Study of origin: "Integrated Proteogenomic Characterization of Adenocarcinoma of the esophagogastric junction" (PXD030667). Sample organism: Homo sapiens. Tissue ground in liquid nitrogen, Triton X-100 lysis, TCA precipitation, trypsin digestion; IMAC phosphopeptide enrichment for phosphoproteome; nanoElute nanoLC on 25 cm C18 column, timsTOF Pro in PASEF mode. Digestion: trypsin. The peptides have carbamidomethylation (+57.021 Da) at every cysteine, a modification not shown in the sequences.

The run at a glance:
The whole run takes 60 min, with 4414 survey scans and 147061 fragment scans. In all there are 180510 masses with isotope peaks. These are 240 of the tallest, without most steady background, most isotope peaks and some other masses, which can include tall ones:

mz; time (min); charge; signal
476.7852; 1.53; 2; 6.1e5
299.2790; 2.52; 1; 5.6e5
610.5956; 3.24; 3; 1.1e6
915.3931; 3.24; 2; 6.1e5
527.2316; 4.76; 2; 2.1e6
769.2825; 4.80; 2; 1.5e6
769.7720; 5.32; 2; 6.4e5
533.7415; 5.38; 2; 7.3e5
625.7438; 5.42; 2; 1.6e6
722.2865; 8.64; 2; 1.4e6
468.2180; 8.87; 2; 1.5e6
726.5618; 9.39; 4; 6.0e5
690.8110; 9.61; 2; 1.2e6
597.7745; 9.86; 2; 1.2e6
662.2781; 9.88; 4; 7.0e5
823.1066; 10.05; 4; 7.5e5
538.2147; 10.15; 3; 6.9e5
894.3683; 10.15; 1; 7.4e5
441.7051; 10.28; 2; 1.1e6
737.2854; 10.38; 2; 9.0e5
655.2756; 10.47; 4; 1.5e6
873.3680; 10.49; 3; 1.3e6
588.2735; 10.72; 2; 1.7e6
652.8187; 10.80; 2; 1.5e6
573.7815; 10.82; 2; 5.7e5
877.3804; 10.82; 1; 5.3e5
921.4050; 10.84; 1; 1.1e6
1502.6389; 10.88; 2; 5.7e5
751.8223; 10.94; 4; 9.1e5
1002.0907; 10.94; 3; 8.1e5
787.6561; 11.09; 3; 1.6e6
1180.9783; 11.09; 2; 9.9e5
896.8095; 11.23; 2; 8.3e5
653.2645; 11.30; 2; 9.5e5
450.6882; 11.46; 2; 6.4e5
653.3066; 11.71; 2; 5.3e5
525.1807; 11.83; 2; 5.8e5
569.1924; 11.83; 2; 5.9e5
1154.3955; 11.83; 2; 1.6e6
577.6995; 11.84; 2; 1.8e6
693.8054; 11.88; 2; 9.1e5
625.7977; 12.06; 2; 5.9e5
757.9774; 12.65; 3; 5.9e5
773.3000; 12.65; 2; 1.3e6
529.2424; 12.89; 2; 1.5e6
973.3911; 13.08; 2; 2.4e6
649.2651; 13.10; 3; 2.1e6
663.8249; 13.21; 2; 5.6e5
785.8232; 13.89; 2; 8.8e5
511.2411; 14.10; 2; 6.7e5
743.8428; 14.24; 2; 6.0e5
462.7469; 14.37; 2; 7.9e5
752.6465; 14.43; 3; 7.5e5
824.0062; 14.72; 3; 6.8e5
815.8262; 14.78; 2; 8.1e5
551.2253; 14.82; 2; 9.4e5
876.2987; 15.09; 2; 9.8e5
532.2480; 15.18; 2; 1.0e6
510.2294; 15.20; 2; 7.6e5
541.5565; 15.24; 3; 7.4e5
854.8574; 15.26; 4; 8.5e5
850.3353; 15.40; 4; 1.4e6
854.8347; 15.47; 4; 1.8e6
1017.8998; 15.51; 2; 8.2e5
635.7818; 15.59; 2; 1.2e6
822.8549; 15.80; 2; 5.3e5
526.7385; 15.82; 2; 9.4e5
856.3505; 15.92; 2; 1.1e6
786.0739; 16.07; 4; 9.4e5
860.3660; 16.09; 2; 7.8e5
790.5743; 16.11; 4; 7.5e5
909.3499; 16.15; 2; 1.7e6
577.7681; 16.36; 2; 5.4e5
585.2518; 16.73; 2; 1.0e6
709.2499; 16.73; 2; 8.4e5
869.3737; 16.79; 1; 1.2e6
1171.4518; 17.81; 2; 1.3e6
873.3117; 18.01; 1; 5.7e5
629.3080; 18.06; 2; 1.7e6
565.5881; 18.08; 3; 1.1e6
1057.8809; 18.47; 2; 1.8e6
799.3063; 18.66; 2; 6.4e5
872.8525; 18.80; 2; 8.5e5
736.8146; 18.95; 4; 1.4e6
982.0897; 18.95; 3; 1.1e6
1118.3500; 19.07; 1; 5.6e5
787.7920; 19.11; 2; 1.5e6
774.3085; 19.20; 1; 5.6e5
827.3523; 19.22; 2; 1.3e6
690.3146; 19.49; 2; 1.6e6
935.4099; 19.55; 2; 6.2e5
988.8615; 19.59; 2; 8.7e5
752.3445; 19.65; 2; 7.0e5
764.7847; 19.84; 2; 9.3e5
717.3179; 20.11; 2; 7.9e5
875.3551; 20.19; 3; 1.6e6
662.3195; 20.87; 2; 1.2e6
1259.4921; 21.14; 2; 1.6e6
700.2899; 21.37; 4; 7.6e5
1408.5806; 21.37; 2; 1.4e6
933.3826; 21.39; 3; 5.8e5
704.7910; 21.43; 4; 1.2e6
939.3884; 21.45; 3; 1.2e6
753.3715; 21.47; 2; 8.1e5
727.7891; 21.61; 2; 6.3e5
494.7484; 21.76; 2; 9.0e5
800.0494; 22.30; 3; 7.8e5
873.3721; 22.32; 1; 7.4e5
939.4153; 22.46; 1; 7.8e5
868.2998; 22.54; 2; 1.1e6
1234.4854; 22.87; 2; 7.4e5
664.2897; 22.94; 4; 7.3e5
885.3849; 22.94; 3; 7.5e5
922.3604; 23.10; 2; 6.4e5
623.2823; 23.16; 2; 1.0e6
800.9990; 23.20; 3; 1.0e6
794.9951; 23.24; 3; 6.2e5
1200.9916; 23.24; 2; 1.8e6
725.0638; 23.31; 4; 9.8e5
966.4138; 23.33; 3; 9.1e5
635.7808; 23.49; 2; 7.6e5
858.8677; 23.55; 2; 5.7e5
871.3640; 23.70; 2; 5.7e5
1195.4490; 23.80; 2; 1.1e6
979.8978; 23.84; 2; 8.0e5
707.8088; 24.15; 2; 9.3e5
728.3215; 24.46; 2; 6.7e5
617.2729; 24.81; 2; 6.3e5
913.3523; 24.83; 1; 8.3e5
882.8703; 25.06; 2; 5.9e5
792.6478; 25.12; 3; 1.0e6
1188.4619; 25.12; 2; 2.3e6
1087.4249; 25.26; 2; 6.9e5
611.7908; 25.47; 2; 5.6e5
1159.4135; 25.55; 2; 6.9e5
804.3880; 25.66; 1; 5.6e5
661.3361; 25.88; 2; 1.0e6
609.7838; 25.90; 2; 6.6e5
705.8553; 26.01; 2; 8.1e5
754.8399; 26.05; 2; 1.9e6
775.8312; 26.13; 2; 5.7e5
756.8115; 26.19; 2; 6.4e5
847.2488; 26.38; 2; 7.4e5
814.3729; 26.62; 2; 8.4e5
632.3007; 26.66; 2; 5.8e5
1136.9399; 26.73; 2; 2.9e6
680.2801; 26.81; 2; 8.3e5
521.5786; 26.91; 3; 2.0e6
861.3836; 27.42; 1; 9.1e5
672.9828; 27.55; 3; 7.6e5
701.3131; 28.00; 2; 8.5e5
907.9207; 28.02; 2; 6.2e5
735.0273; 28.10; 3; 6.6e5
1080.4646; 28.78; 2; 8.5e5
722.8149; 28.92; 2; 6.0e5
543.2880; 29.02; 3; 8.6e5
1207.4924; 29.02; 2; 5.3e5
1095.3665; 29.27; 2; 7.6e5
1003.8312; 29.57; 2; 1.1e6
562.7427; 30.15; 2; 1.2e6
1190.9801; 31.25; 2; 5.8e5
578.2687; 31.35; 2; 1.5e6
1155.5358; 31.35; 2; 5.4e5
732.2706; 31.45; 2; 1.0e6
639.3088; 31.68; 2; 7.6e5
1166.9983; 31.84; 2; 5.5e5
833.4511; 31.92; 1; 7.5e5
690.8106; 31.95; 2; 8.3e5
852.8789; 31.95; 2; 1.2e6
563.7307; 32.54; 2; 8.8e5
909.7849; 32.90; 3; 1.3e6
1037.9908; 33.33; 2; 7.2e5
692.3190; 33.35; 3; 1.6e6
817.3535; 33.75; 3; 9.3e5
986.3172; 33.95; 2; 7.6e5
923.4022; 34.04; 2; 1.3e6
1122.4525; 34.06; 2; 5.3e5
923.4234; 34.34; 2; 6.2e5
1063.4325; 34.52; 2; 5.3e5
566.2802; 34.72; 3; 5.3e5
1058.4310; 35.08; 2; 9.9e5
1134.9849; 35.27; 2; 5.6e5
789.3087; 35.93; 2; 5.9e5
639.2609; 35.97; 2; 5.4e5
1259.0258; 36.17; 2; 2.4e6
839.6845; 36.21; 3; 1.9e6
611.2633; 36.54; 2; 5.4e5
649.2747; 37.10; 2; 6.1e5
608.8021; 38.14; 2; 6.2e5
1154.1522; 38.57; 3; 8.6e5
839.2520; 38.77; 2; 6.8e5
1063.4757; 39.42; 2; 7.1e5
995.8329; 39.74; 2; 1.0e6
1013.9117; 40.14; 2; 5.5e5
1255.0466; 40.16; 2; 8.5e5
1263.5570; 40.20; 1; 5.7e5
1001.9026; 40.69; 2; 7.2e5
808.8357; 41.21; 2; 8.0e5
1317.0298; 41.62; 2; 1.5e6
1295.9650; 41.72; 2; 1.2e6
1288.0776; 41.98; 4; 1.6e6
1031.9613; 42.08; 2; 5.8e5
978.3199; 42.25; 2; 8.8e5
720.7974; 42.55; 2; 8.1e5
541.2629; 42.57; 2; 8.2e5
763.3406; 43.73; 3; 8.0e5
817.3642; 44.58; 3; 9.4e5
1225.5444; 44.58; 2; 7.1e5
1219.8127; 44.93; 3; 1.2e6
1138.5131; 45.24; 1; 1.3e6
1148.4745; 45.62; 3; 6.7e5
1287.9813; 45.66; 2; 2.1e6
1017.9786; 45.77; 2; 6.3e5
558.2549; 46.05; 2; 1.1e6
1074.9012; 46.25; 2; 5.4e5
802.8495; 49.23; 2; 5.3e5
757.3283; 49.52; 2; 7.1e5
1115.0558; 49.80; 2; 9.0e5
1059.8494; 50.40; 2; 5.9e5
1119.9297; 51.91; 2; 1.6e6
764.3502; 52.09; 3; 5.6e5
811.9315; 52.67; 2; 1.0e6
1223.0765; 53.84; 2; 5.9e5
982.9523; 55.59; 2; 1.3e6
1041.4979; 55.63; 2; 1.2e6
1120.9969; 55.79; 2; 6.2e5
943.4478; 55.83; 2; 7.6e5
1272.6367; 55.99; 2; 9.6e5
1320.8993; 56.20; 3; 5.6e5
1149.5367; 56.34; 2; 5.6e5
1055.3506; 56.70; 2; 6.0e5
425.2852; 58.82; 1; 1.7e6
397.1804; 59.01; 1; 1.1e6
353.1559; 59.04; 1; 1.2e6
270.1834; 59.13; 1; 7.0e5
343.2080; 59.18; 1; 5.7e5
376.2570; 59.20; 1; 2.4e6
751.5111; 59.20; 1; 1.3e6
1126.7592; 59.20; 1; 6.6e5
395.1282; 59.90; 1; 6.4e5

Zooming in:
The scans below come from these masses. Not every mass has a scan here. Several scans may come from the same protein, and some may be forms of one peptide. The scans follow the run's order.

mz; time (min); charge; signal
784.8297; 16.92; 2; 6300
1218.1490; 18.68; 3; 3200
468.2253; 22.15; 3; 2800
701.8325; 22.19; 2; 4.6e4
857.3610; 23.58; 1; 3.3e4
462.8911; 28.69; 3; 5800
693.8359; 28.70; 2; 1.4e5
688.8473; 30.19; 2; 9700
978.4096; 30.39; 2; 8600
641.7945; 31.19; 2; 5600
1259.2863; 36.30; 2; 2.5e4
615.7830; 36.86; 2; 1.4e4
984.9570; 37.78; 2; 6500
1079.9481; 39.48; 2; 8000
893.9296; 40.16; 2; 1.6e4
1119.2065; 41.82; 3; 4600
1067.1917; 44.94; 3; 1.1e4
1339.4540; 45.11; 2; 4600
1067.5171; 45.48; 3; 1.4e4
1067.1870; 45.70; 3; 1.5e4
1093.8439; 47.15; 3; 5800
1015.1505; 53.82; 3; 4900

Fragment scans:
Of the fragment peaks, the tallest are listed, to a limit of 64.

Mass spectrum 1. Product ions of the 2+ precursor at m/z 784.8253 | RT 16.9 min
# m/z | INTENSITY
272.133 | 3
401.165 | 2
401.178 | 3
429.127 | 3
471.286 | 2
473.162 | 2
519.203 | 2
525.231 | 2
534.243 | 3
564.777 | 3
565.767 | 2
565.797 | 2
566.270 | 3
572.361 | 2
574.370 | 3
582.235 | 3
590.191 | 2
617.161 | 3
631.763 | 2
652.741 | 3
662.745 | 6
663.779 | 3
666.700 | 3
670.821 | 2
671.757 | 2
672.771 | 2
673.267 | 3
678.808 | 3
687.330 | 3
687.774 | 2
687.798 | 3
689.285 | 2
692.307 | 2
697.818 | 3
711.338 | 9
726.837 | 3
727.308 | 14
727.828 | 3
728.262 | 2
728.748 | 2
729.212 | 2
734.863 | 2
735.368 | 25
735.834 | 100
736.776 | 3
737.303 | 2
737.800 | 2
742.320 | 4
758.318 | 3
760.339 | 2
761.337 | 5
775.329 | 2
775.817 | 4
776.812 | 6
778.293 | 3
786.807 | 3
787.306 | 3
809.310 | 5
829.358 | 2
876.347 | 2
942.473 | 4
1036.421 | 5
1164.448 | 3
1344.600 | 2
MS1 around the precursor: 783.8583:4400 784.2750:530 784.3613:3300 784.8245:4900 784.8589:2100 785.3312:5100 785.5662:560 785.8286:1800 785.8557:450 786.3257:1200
Suggested sequence: RDEQLS[Phospho]PEEEEK
Confidence in the match: 98%
Other candidates: -
Interpreted peaks: 272.133 = b(2); 401.178 = b(3); 534.243 = y(4); 711.338 = b(6)-H3PO4; 735.834 = parent-H3PO4^2+; 742.320 = y(6)-H2O; 760.339 = y(6); 775.817 = parent-H2O^2+; 809.310 = b(6); 829.358 = y(7)-H3PO4; 1164.448 = b(9)

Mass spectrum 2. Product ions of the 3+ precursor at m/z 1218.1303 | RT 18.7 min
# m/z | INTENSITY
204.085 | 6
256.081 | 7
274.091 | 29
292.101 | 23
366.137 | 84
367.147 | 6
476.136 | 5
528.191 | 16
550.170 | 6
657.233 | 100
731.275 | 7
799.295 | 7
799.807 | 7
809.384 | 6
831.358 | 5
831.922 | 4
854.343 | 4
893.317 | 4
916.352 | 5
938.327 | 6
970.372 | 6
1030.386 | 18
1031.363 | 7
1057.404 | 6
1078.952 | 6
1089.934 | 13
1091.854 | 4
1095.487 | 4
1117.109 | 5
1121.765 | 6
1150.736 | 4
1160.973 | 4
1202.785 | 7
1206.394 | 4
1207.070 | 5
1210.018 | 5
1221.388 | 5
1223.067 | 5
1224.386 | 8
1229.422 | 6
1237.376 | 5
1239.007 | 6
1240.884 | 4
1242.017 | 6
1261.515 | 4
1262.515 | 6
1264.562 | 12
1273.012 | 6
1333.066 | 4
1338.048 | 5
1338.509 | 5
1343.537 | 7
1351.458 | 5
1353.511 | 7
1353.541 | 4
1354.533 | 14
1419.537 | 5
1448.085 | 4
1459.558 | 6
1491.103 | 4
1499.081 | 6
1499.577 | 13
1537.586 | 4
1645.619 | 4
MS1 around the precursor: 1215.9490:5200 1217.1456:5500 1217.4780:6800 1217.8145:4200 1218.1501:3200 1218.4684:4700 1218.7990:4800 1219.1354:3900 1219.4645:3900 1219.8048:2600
Suggested sequence: none found

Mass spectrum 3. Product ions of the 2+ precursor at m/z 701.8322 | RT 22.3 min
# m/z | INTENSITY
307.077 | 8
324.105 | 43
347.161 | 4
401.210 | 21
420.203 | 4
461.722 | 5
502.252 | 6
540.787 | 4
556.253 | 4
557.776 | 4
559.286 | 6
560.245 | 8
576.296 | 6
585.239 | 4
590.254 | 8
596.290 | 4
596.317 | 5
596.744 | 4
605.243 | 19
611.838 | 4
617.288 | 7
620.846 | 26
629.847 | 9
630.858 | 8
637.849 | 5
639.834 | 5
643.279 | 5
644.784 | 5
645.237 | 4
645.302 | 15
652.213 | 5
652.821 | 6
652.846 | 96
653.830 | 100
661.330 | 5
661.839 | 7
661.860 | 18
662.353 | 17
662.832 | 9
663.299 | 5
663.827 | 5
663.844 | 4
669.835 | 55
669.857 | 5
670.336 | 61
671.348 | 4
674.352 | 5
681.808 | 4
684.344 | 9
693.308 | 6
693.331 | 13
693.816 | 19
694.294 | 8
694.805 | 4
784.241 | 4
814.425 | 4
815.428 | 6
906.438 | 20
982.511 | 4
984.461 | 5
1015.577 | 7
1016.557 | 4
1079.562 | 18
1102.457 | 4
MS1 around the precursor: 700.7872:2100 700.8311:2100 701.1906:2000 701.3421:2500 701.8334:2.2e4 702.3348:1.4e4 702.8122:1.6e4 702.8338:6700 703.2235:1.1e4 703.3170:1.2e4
Suggested sequence: RS[Phospho]PPAPGLQPM[Oxidation]R
Confidence in the match: 90%
Other candidates: -
Interpreted peaks: 307.077 = b(2)-NH3; 324.105 = b(2); 652.846 = parent-H3PO4^2+; 669.835 = parent-CH4SO^2+; 670.336 = parent-CH4SO^2+ isotope; 814.425 = y(7); 982.511 = y(9); 984.461 = b(9); 1079.562 = y(10)

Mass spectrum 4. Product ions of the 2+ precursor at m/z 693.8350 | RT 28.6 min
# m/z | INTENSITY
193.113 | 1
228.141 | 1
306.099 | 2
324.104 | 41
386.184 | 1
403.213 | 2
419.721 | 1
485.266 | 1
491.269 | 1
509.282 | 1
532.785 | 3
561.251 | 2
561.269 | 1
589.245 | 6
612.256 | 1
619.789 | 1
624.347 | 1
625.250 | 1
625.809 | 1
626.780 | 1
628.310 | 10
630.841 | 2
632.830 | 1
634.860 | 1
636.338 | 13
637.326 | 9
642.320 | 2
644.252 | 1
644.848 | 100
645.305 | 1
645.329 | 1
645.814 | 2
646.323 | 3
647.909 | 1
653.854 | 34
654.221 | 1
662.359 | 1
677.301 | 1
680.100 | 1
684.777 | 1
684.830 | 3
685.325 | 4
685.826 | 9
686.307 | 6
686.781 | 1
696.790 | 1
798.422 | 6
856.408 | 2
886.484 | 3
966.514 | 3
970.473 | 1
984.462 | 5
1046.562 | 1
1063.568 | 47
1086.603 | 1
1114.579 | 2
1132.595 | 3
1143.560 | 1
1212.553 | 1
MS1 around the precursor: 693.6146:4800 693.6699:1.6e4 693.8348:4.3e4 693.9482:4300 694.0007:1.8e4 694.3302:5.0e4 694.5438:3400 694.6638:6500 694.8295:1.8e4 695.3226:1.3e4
Against scan 3, this peptide measures about 15.99 Da lighter. Recurring here: scan 3's b(2) and b(9). Moved by the same mass: that scan's y(7) to 798.422, y(9) to 966.514, y(10) to 1063.568.
Suggested sequence: RS[Phospho]PPAPGLQPMR
Confidence in the match: 99%
Other candidates: -
Interpreted peaks: 306.099 = b(2)-H2O; 324.104 = b(2); 386.184 = y(3)-NH3; 403.213 = y(3); 491.269 = b(5)-H3PO4; 561.251 = a(5); 589.245 = b(5); 644.848 = parent-H3PO4^2+; 684.830 = parent-H2O^2+; 685.325 = parent-NH3^2+; 686.307 = b(6); 798.422 = y(7); 856.408 = b(8); 886.484 = b(9)-H3PO4; 966.514 = y(9); 984.462 = b(9); 1046.562 = y(10)-NH3; 1063.568 = y(10); 1114.579 = b(11)-H3PO4; 1132.595 = y(11)-H3PO4; 1212.553 = b(11)

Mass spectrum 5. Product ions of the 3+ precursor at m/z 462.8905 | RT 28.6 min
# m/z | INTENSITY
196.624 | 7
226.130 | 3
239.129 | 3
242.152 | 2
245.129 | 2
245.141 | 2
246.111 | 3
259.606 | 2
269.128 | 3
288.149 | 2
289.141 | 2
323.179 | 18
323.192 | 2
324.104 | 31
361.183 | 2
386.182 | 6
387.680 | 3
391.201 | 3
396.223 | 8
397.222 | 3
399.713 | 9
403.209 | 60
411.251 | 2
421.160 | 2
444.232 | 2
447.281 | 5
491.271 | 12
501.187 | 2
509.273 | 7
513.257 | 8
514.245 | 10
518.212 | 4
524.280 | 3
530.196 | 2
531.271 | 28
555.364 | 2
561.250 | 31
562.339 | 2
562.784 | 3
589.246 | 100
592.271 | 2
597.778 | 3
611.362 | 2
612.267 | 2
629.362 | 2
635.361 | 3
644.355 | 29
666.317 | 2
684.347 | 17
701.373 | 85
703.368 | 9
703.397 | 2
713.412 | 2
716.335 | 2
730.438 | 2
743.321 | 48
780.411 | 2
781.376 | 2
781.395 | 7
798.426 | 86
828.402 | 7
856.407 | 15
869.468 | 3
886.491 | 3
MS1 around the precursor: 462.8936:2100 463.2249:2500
Same neutral mass as scan 4, in a different charge state and at about the same time. Recurring here: that scan's b(2), b(5), b(8), y(3) and y(7).
Suggested sequence: RS[Phospho]PPAPGLQPMR
Confidence in the match: 99%
Other candidates: -
Interpreted peaks: 226.130 = b(2)-H3PO4; 259.606 = b(4)^2+; 288.149 = y(2)-H2O; 323.179 = b(3)-H3PO4; 324.104 = b(2); 386.182 = y(3)-NH3; 391.201 = y(7)-NH3^2+; 396.223 = internal PGLQ; 399.713 = y(7)^2+; 403.209 = y(3); 421.160 = b(3); 491.271 = b(5)-H3PO4; 501.187 = b(4)-NH3; 513.257 = y(4)-H2O; 514.245 = y(4)-NH3; 518.212 = b(4); 531.271 = y(4); 561.250 = a(5); 589.246 = b(5); 597.778 = b(11)-H2O^2+; 644.355 = y(5); 684.347 = y(6)-NH3; 701.373 = y(6); 743.321 = b(7); 781.395 = y(7)-NH3; 798.426 = y(7); 856.407 = b(8); 869.468 = y(8); 886.491 = b(9)-H3PO4

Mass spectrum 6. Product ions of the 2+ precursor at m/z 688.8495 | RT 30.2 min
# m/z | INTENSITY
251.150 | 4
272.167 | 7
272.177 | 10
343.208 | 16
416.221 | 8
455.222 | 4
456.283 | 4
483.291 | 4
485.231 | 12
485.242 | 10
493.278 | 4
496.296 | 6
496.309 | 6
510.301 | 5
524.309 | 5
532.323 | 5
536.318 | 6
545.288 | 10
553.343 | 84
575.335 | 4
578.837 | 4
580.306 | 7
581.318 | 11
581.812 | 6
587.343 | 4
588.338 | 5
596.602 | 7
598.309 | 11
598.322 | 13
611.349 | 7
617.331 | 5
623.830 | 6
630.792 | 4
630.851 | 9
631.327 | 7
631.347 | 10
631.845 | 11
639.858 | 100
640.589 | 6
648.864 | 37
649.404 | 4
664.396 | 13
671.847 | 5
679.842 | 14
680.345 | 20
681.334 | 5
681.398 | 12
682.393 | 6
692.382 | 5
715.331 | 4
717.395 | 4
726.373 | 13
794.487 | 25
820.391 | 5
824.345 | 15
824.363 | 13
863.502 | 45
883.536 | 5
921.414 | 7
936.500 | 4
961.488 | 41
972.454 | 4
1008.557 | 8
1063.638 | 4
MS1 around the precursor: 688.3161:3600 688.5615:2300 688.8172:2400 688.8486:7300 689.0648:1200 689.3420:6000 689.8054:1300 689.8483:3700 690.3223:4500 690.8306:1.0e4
Suggested sequence: DTAKS[Phospho]LQPLAPR
Confidence in the match: 99%
Other candidates: -
Interpreted peaks: 272.167 = y(2); 343.208 = y(3); 416.221 = b(4); 485.231 = b(5)-H3PO4; 496.309 = y(9)-H3PO4^2+; 536.318 = y(5)-NH3; 545.288 = y(9)^2+; 553.343 = y(5); 598.322 = b(6)-H3PO4; 631.347 = y(11)^2+; 631.845 = y(11)^2+ isotope; 639.858 = parent-H3PO4^2+; 679.842 = parent-H2O^2+; 680.345 = parent-NH3^2+; 681.398 = y(6); 726.373 = b(7)-H3PO4; 794.487 = y(7); 824.363 = b(7); 863.502 = y(8)-H3PO4; 921.414 = b(8); 936.500 = b(9)-H3PO4; 961.488 = y(8)

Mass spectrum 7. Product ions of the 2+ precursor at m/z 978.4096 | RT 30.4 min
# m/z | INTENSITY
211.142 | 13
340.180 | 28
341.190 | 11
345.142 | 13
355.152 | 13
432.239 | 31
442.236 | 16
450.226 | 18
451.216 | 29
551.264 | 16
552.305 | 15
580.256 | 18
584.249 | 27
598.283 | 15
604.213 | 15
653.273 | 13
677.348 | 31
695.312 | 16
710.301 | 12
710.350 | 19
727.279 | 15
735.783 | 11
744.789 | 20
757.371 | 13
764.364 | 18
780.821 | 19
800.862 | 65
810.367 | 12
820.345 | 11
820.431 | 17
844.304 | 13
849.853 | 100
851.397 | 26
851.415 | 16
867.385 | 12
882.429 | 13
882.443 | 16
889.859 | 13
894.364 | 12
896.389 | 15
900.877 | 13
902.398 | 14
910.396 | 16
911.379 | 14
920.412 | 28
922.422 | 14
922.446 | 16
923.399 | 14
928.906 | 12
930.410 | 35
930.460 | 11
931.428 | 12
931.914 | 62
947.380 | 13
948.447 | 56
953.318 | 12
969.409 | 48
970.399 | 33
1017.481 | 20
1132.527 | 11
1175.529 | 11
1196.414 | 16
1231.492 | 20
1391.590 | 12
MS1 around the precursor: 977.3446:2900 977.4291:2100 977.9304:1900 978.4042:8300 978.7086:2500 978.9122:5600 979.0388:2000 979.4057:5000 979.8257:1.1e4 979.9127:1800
Suggested sequence: QEPLEEDS[Phospho]PSSSSAGLDK
Confidence in the match: 99%
Other candidates: -
Interpreted peaks: 211.142 = internal PL; 355.152 = b(3); 432.239 = y(4); 450.226 = b(4)-H2O; 451.216 = b(4)-NH3; 580.256 = b(5)-NH3; 584.249 = internal PLEED; 677.348 = y(7); 735.783 = y(14)-H2O^2+; 744.789 = y(14)^2+; 764.364 = y(8); 800.862 = y(16)-H3PO4^2+; 849.853 = y(16)^2+; 851.415 = y(9); 910.396 = b(8)-H3PO4; 930.460 = y(10)-H2O; 931.428 = y(10)-NH3; 948.447 = y(10); 969.409 = parent-H2O^2+; 1017.481 = y(11)-H3PO4; 1132.527 = y(12)-H3PO4

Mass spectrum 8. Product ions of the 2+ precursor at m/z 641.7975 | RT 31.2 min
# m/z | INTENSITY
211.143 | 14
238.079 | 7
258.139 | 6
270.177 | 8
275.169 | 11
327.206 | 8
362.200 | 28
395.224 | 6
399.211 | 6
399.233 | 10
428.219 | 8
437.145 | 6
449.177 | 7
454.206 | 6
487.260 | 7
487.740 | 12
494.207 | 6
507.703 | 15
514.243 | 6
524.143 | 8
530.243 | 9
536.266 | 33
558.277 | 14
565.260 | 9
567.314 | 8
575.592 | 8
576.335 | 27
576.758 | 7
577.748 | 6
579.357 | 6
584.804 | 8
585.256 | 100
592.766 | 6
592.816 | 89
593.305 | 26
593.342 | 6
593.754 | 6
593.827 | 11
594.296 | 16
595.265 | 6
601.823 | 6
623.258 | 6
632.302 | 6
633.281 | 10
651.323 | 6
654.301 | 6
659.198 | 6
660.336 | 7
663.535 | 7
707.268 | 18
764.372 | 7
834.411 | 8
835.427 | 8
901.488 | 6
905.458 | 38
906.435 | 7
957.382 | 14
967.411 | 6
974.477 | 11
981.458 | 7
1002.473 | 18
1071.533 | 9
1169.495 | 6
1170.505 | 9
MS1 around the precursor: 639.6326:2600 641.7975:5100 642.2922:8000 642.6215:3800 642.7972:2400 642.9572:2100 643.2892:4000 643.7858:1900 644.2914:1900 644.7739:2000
Suggested sequence: LPS[Phospho]AEETLSQK
Confidence in the match: 99%
Other candidates: -
Interpreted peaks: 211.143 = b(2); 258.139 = y(2)-NH3; 275.169 = y(2); 362.200 = y(3); 449.177 = b(4); 487.740 = y(9)-H3PO4^2+; 536.266 = y(10)-H3PO4^2+; 576.335 = y(5); 585.256 = y(10)^2+; 592.816 = parent-H3PO4^2+; 633.281 = parent-NH3^2+; 707.268 = b(6); 834.411 = y(7); 905.458 = y(8); 974.477 = y(9)-H3PO4; 1071.533 = y(10)-H3PO4; 1169.495 = y(10)

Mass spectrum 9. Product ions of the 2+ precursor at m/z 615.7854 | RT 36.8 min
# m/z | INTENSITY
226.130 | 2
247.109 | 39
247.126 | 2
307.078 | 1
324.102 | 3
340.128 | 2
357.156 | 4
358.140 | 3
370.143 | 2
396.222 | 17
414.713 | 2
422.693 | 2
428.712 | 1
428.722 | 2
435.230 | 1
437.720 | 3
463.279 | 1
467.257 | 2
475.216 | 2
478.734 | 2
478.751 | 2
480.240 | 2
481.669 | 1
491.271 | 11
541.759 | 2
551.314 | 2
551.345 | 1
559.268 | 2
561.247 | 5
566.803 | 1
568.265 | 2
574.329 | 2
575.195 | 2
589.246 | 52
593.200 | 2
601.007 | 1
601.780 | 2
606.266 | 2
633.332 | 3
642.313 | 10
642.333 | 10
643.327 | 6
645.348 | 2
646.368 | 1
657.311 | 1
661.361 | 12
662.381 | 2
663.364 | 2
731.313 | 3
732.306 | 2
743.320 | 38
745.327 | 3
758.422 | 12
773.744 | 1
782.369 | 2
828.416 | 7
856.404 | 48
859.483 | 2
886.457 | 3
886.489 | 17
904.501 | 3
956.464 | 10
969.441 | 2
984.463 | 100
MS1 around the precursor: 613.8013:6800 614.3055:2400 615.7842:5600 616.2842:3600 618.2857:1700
Compared with scan 5, this peptide measures about 156.09 Da lighter. Shared peaks include scan 5's b(2), b(5), b(7) and b(8). Moved by the same mass: that scan's y(3) to 247.109 (y(2) here), y(7) to 642.333 (y(6) here).
Suggested sequence: RS[Phospho]PPAPGLQPM
Confidence in the match: 99%
Other candidates: -
Interpreted peaks: 226.130 = b(2)-H3PO4; 247.109 = y(2); 307.078 = b(2)-NH3; 324.102 = b(2); 357.156 = y(3)-H2O; 358.140 = y(3)-NH3; 396.222 = internal PGLQ; 428.712 = b(8)^2+; 491.271 = b(5)-H3PO4; 566.803 = parent-H3PO4^2+; 589.246 = b(5); 642.333 = y(6); 645.348 = b(7)-H3PO4; 743.320 = b(7); 758.422 = b(8)-H3PO4; 856.404 = b(8); 886.489 = b(9)-H3PO4; 956.464 = a(9); 984.463 = b(9)

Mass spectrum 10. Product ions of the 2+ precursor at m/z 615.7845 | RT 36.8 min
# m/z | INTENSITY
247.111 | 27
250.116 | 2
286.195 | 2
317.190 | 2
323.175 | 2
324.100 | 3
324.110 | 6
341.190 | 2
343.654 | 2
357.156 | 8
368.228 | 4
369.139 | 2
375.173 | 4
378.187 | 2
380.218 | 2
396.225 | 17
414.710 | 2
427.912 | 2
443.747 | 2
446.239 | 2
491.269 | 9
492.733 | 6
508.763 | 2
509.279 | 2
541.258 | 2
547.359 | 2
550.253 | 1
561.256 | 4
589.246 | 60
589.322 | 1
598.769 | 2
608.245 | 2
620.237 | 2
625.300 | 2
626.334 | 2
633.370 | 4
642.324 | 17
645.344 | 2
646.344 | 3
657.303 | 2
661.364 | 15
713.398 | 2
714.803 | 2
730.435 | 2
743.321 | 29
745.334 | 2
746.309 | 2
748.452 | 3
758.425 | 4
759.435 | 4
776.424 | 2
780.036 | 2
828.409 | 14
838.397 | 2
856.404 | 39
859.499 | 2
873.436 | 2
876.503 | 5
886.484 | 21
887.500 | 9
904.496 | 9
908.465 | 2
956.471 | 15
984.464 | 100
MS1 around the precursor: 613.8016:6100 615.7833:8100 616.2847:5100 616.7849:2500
Same precursor as scan 9 and at about the same time. Shared peaks include that scan's b(2), b(5), b(7), b(8), b(9), y(2) and y(6).
Suggested sequence: RS[Phospho]PPAPGLQPM
Confidence in the match: 99%
Other candidates: -
Interpreted peaks: 247.111 = y(2); 323.175 = b(7)-H3PO4^2+; 324.110 = b(2); 343.654 = b(6)^2+; 357.156 = y(3)-H2O; 375.173 = y(3); 396.225 = internal PGLQ; 443.747 = b(9)-H3PO4^2+; 491.269 = b(5)-H3PO4; 492.733 = b(9)^2+; 541.258 = b(10)^2+; 561.256 = a(5); 589.246 = b(5); 625.300 = y(6)-NH3; 642.324 = y(6); 645.344 = b(7)-H3PO4; 743.321 = b(7); 758.425 = b(8)-H3PO4; 828.409 = a(8); 838.397 = b(8)-H2O; 856.404 = b(8); 886.484 = b(9)-H3PO4; 956.471 = a(9); 984.464 = b(9)

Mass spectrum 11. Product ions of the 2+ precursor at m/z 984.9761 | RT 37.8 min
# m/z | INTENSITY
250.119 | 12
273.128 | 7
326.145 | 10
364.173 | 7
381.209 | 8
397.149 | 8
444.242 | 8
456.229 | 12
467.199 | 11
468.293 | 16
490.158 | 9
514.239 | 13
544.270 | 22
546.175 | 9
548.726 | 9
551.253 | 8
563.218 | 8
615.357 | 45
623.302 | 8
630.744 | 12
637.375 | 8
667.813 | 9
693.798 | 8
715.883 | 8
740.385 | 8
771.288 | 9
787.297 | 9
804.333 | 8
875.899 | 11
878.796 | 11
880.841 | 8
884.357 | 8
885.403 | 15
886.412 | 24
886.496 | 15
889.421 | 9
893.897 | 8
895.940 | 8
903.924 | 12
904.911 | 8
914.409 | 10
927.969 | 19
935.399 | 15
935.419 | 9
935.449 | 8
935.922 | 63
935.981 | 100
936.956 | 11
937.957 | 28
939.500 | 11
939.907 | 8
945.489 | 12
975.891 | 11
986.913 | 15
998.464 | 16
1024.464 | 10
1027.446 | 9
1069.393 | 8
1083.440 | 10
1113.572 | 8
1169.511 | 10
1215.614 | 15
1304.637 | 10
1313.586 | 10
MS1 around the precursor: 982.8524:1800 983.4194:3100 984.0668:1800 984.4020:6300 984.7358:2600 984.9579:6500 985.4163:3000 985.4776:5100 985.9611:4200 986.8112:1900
Suggested sequence: VTNQTLTKS[Phospho]EGDFPVPR
Confidence in the match: 90%
Other candidates: -
Interpreted peaks: 397.149 = internal TKS[Phospho]; 444.242 = internal QTLT; 468.293 = y(4); 544.270 = b(5); 615.357 = y(5); 740.385 = b(7)-H2O; 875.899 = y(15)-H2O^2+; 886.496 = b(8); 935.449 = y(16)^2+; 935.981 = parent-H3PO4^2+; 1083.440 = y(9); 1113.572 = y(10)-H3PO4

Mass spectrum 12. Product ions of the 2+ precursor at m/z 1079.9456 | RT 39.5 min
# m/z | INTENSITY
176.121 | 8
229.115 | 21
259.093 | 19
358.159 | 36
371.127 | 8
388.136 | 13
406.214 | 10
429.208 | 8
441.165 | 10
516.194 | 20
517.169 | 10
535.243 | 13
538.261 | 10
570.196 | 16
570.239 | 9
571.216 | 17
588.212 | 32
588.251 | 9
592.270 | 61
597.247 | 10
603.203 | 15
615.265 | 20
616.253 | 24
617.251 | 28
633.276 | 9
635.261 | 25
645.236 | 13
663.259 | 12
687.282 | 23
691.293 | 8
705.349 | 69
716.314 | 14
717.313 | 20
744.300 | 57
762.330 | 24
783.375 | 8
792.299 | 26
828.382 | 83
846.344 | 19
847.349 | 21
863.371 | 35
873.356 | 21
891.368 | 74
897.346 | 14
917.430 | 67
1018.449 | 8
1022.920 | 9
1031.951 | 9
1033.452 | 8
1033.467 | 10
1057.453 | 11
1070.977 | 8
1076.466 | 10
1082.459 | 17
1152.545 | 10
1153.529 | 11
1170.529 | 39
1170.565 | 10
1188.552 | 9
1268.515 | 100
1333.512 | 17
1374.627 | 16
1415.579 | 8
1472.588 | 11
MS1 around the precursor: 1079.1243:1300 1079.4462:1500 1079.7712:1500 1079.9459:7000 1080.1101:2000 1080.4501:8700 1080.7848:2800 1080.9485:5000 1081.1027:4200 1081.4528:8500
Suggested sequence: VEEEEAGFPSS[Phospho]PDLGSEGSR
Confidence in the match: 90%
Other candidates: VEEEEAGFPS[Phospho]SPDLGSEGSR (confidence 10%)
Interpreted peaks, taking the likeliest candidate: 229.115 = b(2); 259.093 = internal EE; 358.159 = b(3); 388.136 = internal EEE; 535.243 = y(5); 588.251 = a(5); 592.270 = y(6); 616.253 = b(5); 687.282 = b(6); 705.349 = y(7); 744.300 = b(7); 863.371 = a(8); 873.356 = b(8)-H2O; 891.368 = b(8); 917.430 = y(9); 1057.453 = b(10)-H2O; 1170.529 = y(12)-H3PO4; 1268.515 = y(12); 1374.627 = y(14)-H3PO4; 1415.579 = y(13); 1472.588 = y(14)

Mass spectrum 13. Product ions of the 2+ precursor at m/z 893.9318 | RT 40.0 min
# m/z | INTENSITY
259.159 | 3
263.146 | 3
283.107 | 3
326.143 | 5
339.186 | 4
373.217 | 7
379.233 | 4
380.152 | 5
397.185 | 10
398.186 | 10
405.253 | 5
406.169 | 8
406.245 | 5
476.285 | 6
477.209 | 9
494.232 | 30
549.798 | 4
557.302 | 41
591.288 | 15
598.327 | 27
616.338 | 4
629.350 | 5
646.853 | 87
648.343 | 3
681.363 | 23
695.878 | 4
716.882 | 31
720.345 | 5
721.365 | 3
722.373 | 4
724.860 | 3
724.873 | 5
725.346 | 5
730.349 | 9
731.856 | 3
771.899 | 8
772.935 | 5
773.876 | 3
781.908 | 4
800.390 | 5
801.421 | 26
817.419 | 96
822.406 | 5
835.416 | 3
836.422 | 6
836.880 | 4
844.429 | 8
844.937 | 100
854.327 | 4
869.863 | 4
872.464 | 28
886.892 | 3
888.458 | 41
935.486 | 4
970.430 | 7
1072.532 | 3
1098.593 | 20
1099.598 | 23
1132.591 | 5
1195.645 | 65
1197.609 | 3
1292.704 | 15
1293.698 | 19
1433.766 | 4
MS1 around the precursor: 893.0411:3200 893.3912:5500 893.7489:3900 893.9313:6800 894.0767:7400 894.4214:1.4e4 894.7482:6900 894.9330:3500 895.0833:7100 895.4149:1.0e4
Suggested sequence: GAQAS[Phospho]PPPIAPYPSPTR
Confidence in the match: 99%
Other candidates: -
Interpreted peaks: 373.217 = y(3); 379.233 = internal PPIA; 397.185 = b(5)-H3PO4; 476.285 = internal PPPIA; 494.232 = b(6)-H3PO4; 549.798 = y(10)^2+; 557.302 = y(5); 591.288 = b(7)-H3PO4; 598.327 = y(11)^2+; 646.853 = y(12)^2+; 681.363 = y(13)-H3PO4^2+; 716.882 = y(14)-H3PO4^2+; 730.349 = y(13)^2+; 800.390 = y(7)-NH3; 801.421 = b(9)-H3PO4; 817.419 = y(7); 844.937 = parent-H3PO4^2+; 872.464 = b(10)-H3PO4; 888.458 = y(8); 970.430 = b(10); 1098.593 = y(10); 1099.598 = y(10) isotope; 1195.645 = y(11); 1292.704 = y(12); 1293.698 = y(12) isotope

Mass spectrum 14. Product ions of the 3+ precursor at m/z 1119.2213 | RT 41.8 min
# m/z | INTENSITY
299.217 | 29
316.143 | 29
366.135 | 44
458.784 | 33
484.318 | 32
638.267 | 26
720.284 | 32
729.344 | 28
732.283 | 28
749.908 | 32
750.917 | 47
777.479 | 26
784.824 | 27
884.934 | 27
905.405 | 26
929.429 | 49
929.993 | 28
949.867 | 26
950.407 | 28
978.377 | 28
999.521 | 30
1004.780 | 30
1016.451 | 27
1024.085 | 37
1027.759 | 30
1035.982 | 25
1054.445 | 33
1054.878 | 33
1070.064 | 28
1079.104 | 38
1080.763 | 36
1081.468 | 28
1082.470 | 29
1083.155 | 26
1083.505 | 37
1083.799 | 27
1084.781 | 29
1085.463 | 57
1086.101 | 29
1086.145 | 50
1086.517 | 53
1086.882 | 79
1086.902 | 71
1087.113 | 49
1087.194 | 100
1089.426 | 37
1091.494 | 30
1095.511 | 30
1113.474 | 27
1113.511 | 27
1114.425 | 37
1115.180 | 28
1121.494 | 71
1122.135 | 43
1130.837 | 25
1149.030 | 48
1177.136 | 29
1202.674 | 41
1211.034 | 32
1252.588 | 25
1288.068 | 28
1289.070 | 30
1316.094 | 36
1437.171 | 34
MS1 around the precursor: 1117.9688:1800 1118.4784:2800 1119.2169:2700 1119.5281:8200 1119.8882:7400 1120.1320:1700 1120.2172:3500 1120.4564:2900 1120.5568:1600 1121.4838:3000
Suggested sequence: RVASGPS[Phospho]PGEGISPQSAQAPQAPGDNHVVPVLR
Confidence in the match: 40%
Other candidates: RVASGPSPGEGIS[Phospho]PQSAQAPQAPGDNHVVPVLR (confidence 10%); RVAS[Phospho]GPSPGEGISPQSAQAPQAPGDNHVVPVLR (confidence 10%)
Interpreted peaks, taking the likeliest candidate: 299.217 = a(3); 484.318 = y(4); 749.908 = y(14)^2+; 929.429 = b(19)^2+; 1202.674 = y(11)

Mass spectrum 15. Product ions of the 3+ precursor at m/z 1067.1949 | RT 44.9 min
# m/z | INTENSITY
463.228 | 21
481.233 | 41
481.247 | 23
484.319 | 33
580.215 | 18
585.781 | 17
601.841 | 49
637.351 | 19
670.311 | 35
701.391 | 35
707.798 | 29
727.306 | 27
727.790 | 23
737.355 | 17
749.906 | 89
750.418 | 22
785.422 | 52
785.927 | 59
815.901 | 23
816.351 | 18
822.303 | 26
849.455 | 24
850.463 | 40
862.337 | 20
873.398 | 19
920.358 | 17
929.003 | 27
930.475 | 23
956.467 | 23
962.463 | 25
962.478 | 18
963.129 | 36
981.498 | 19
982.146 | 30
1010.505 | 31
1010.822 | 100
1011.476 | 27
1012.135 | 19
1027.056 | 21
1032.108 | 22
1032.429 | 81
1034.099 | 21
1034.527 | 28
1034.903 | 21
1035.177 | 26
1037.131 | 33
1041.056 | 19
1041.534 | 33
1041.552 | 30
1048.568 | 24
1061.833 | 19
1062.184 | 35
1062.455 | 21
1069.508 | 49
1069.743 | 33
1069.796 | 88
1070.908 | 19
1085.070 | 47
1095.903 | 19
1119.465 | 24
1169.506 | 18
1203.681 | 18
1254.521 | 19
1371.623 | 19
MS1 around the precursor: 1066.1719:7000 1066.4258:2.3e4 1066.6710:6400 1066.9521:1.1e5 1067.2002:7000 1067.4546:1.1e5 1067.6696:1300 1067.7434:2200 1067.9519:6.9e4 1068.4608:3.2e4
Suggested sequence: VASGPS[Phospho]PGEGISPQSAQAPQAPGDNHVVPVLR
Confidence in the match: 65%
Other candidates: VAS[Phospho]GPSPGEGISPQSAQAPQAPGDNHVVPVLR (confidence 15%); VASGPSPGEGIS[Phospho]PQSAQAPQAPGDNHVVPVLR (confidence 10%)
Interpreted peaks, taking the likeliest candidate: 481.247 = b(6)-H3PO4; 484.319 = y(4); 601.841 = y(11)^2+; 637.351 = y(12)^2+; 701.391 = y(13)^2+; 749.906 = y(14)^2+; 785.422 = y(15)^2+; 785.927 = y(15)^2+ isotope; 849.455 = y(16)^2+; 862.337 = b(9); 1032.429 = b(11); 1034.527 = parent-H3PO4^3+; 1041.056 = y(20)^2+; 1041.552 = y(20)^2+ isotope; 1048.568 = y(9); 1119.465 = b(12)

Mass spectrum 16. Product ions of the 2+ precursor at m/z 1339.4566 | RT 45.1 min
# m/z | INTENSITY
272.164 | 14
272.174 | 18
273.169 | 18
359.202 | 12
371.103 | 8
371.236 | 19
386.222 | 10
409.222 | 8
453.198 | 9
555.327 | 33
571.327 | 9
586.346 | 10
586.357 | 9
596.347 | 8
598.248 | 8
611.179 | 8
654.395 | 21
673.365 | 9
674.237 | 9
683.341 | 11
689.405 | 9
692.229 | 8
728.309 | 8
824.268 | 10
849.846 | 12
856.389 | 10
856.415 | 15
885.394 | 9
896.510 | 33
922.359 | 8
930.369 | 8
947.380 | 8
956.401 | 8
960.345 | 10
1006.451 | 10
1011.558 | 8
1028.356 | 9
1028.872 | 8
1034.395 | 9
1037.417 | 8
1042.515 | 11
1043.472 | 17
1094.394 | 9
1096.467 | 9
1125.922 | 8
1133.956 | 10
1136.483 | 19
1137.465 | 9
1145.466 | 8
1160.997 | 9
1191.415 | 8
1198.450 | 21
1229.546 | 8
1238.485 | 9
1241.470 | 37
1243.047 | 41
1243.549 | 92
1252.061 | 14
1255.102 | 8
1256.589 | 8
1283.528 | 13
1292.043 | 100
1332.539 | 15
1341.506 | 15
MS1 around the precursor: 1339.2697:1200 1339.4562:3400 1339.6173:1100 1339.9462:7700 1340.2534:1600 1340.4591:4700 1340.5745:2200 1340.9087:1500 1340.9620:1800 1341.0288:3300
Suggested sequence: no confident match

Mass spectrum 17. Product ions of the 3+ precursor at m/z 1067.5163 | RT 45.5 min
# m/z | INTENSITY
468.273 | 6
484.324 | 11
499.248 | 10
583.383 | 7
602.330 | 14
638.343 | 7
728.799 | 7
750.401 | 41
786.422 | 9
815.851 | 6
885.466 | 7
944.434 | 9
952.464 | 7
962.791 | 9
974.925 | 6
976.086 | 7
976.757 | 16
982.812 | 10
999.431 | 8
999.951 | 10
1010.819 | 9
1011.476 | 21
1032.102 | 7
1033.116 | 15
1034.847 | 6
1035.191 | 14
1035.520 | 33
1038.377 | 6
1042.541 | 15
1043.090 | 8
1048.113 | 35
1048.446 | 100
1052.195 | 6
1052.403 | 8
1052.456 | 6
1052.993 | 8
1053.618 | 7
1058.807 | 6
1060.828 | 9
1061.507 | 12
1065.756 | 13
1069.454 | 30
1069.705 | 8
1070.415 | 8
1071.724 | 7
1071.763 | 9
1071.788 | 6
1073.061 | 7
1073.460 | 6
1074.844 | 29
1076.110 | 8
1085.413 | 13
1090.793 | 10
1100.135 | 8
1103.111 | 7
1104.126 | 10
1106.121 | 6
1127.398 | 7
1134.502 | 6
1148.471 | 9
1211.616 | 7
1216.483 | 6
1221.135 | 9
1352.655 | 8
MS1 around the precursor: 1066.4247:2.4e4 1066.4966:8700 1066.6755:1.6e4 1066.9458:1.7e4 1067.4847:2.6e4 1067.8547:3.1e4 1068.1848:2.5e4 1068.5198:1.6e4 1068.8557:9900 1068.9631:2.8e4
Suggested sequence: VASGPSPGEGISPQS[Phospho]AQAPQAPGDN[Deamidated]HVVPVLR
Confidence in the match: 60%
Other candidates: -
Interpreted peaks: 484.324 = y(4); 499.248 = b(6); 583.383 = y(5); 602.330 = y(11)^2+; 750.401 = y(14)^2+; 885.466 = y(17)^2+; 952.464 = b(11); 1010.819 = y(30)^3+; 1034.847 = parent-H3PO4^3+; 1035.191 = parent-H3PO4^3+ isotope; 1035.520 = parent-H3PO4^3+ 2nd isotope; 1061.507 = parent-H2O^3+

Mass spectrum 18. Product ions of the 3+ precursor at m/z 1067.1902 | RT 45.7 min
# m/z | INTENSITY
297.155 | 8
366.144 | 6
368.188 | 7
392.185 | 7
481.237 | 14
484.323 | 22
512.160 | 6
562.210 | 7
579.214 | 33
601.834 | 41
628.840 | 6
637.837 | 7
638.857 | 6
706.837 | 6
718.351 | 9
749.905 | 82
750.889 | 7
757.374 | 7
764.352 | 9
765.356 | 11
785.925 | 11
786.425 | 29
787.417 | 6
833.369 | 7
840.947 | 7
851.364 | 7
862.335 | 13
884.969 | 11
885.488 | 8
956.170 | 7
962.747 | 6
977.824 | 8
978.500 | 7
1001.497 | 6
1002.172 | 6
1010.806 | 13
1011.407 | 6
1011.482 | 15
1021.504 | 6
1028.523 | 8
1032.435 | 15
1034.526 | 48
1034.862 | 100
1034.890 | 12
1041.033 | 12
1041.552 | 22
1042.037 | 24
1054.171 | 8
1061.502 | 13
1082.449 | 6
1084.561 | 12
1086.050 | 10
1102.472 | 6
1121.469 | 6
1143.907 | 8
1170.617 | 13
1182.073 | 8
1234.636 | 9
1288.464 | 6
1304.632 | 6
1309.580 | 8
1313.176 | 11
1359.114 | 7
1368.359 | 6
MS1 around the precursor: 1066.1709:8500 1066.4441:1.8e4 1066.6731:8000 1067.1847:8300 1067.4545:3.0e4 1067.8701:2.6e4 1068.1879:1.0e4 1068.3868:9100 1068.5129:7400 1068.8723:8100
Suggested sequence: VASGPS[Phospho]PGEGISPQSAQAPQAPGDNHVVPVLR
Confidence in the match: 55%
Other candidates: VAS[Phospho]GPSPGEGISPQSAQAPQAPGDNHVVPVLR (confidence 35%)
Interpreted peaks, taking the likeliest candidate: 297.155 = b(4)-H2O; 481.237 = b(6)-H3PO4; 484.323 = y(4); 579.214 = b(6); 601.834 = y(11)^2+; 628.840 = y(12)-NH3^2+; 749.905 = y(14)^2+; 764.352 = b(9)-H3PO4; 840.947 = y(16)-NH3^2+; 862.335 = b(9); 884.969 = y(17)^2+; 1021.504 = b(12)-H3PO4; 1032.435 = b(11); 1034.526 = parent-H3PO4^3+; 1034.862 = parent-H3PO4^3+ isotope; 1041.033 = y(20)^2+; 1061.502 = parent-NH3^3+; 1084.561 = y(21)^2+

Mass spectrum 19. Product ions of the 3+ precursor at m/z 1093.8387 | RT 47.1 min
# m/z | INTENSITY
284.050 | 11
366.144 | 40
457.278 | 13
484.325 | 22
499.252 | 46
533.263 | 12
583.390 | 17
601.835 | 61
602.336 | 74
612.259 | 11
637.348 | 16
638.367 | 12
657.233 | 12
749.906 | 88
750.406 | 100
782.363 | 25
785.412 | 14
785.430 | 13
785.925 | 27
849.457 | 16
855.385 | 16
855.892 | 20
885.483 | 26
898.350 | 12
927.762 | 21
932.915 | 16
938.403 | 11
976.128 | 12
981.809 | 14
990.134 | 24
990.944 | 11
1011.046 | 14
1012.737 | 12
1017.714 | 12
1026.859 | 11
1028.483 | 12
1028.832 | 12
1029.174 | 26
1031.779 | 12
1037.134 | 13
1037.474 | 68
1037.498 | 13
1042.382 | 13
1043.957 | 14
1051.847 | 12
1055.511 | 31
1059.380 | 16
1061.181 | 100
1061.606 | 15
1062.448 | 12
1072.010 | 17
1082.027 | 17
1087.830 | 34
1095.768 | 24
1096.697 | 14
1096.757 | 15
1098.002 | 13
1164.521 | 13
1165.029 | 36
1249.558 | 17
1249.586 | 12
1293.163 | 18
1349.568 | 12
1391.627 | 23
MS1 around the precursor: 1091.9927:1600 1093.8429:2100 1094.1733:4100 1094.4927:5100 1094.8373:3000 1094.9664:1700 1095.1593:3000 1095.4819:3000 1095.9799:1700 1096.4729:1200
Suggested sequence: VASGPSPGEGIS[Phospho]PQS[Phospho]AQAPQAPGDNHVVPVLR
Confidence in the match: 85%
Other candidates: -
Interpreted peaks: 484.325 = y(4); 499.252 = b(6); 583.390 = y(5); 601.835 = y(11)^2+; 602.336 = y(11)^2+ isotope; 637.348 = y(12)^2+; 749.906 = y(14)^2+; 750.406 = y(14)^2+ isotope; 782.363 = b(9); 785.430 = y(15)^2+; 849.457 = y(16)^2+; 1037.134 = y(30)^3+; 1061.181 = parent-H3PO4^3+; 1072.010 = y(20)-H2O^2+; 1087.830 = parent-H2O^3+; 1164.521 = y(21)^2+; 1165.029 = y(21)^2+ isotope; 1249.586 = y(23)^2+

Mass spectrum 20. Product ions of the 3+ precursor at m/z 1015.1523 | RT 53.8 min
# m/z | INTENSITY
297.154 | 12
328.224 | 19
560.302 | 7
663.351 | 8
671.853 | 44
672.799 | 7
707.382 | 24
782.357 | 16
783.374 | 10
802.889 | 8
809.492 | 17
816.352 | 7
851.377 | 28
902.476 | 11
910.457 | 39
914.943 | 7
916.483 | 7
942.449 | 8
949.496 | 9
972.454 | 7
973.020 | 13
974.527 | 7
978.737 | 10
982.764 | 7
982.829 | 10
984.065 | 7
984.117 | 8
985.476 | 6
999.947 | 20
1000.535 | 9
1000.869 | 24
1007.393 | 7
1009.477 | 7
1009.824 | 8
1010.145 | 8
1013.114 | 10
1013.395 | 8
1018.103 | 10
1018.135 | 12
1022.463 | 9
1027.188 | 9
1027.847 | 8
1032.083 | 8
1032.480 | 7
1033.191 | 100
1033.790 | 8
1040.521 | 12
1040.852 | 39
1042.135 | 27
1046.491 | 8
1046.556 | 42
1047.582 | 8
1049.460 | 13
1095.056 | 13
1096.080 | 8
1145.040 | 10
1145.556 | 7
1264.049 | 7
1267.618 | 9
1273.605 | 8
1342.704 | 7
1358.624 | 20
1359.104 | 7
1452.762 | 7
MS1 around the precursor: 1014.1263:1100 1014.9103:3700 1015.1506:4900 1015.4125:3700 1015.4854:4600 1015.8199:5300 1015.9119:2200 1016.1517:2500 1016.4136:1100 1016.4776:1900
Suggested sequence: VASGPSPGEGIS[Phospho]PQSAQAPQAPGDNHVVPVL
Confidence in the match: 75%
Other candidates: VASGPSPGEGISPQS[Phospho]AQAPQAPGDNHVVPVL (confidence 15%)
Interpreted peaks, taking the likeliest candidate: 297.154 = b(4)-H2O; 328.224 = y(3); 663.351 = y(13)-NH3^2+; 671.853 = y(13)^2+; 707.382 = y(14)^2+; 782.357 = b(9); 949.496 = y(9); 1009.477 = parent-NH3^3+; 1046.491 = y(20)^2+; 1046.556 = y(10); 1267.618 = y(26)-H3PO4^2+; 1342.704 = y(13); 1358.624 = b(28)^2+

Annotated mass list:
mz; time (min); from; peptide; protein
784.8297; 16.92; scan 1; RDEQLS[Phospho]PEEEEK; FOSL2
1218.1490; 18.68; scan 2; unlabelled; -
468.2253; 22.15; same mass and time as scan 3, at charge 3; RS[Phospho]PPAPGLQPM[Oxidation]R; FOSL2
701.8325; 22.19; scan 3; RS[Phospho]PPAPGLQPM[Oxidation]R; FOSL2
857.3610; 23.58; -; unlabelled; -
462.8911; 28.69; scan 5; RS[Phospho]PPAPGLQPMR; FOSL2
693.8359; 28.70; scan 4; RS[Phospho]PPAPGLQPMR; FOSL2
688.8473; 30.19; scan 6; DTAKS[Phospho]LQPLAPR; MVP
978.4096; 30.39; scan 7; QEPLEEDS[Phospho]PSSSSAGLDK; FOSL2
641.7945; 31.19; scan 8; LPS[Phospho]AEETLSQK; ZNF507
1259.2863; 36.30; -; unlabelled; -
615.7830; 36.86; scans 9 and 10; RS[Phospho]PPAPGLQPM; FOSL2
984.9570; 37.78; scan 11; VTNQTLTKS[Phospho]EGDFPVPR; TAGAP
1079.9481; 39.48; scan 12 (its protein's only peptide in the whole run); VEEEEAGFPSS[Phospho]PDLGSEGSR (site uncertain); ZKSCAN3 (rests on one peptide)
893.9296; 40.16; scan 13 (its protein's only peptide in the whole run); GAQAS[Phospho]PPPIAPYPSPTR; IKBKE (rests on one peptide)
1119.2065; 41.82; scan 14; RVASGPS[Phospho]PGEGISPQSAQAPQAPGDNHVVPVLR (only a guess); MVP, if the peptide is right
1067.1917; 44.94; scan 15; VASGPS[Phospho]PGEGISPQSAQAPQAPGDNHVVPVLR (site uncertain); MVP
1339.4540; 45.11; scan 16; unlabelled; -
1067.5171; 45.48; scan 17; VASGPSPGEGISPQS[Phospho]AQAPQAPGDN[Deamidated]HVVPVLR (uncertain); MVP, if the peptide is right
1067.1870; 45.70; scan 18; VASGPS[Phospho]PGEGISPQSAQAPQAPGDNHVVPVLR (site uncertain); MVP
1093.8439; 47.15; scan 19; VASGPSPGEGIS[Phospho]PQS[Phospho]AQAPQAPGDNHVVPVLR; MVP
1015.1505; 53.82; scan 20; VASGPSPGEGIS[Phospho]PQSAQAPQAPGDNHVVPVL (site uncertain); MVP

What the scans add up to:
- Scans 1, 3, 4, 5, 7, 9 and 10: 4 peptides of Fos-related antigen 2 (FOSL2, P15408). These scans cover residues 115-126, 199-210 and 223-240 of its 326 residues.
- Scans 6, 15, 18, 19 and 20: 3 peptides of Major vault protein (MVP, Q14764). These scans cover residues 441-452 and 862-893 of its 893 residues. Scans 14 and 17 may belong here too.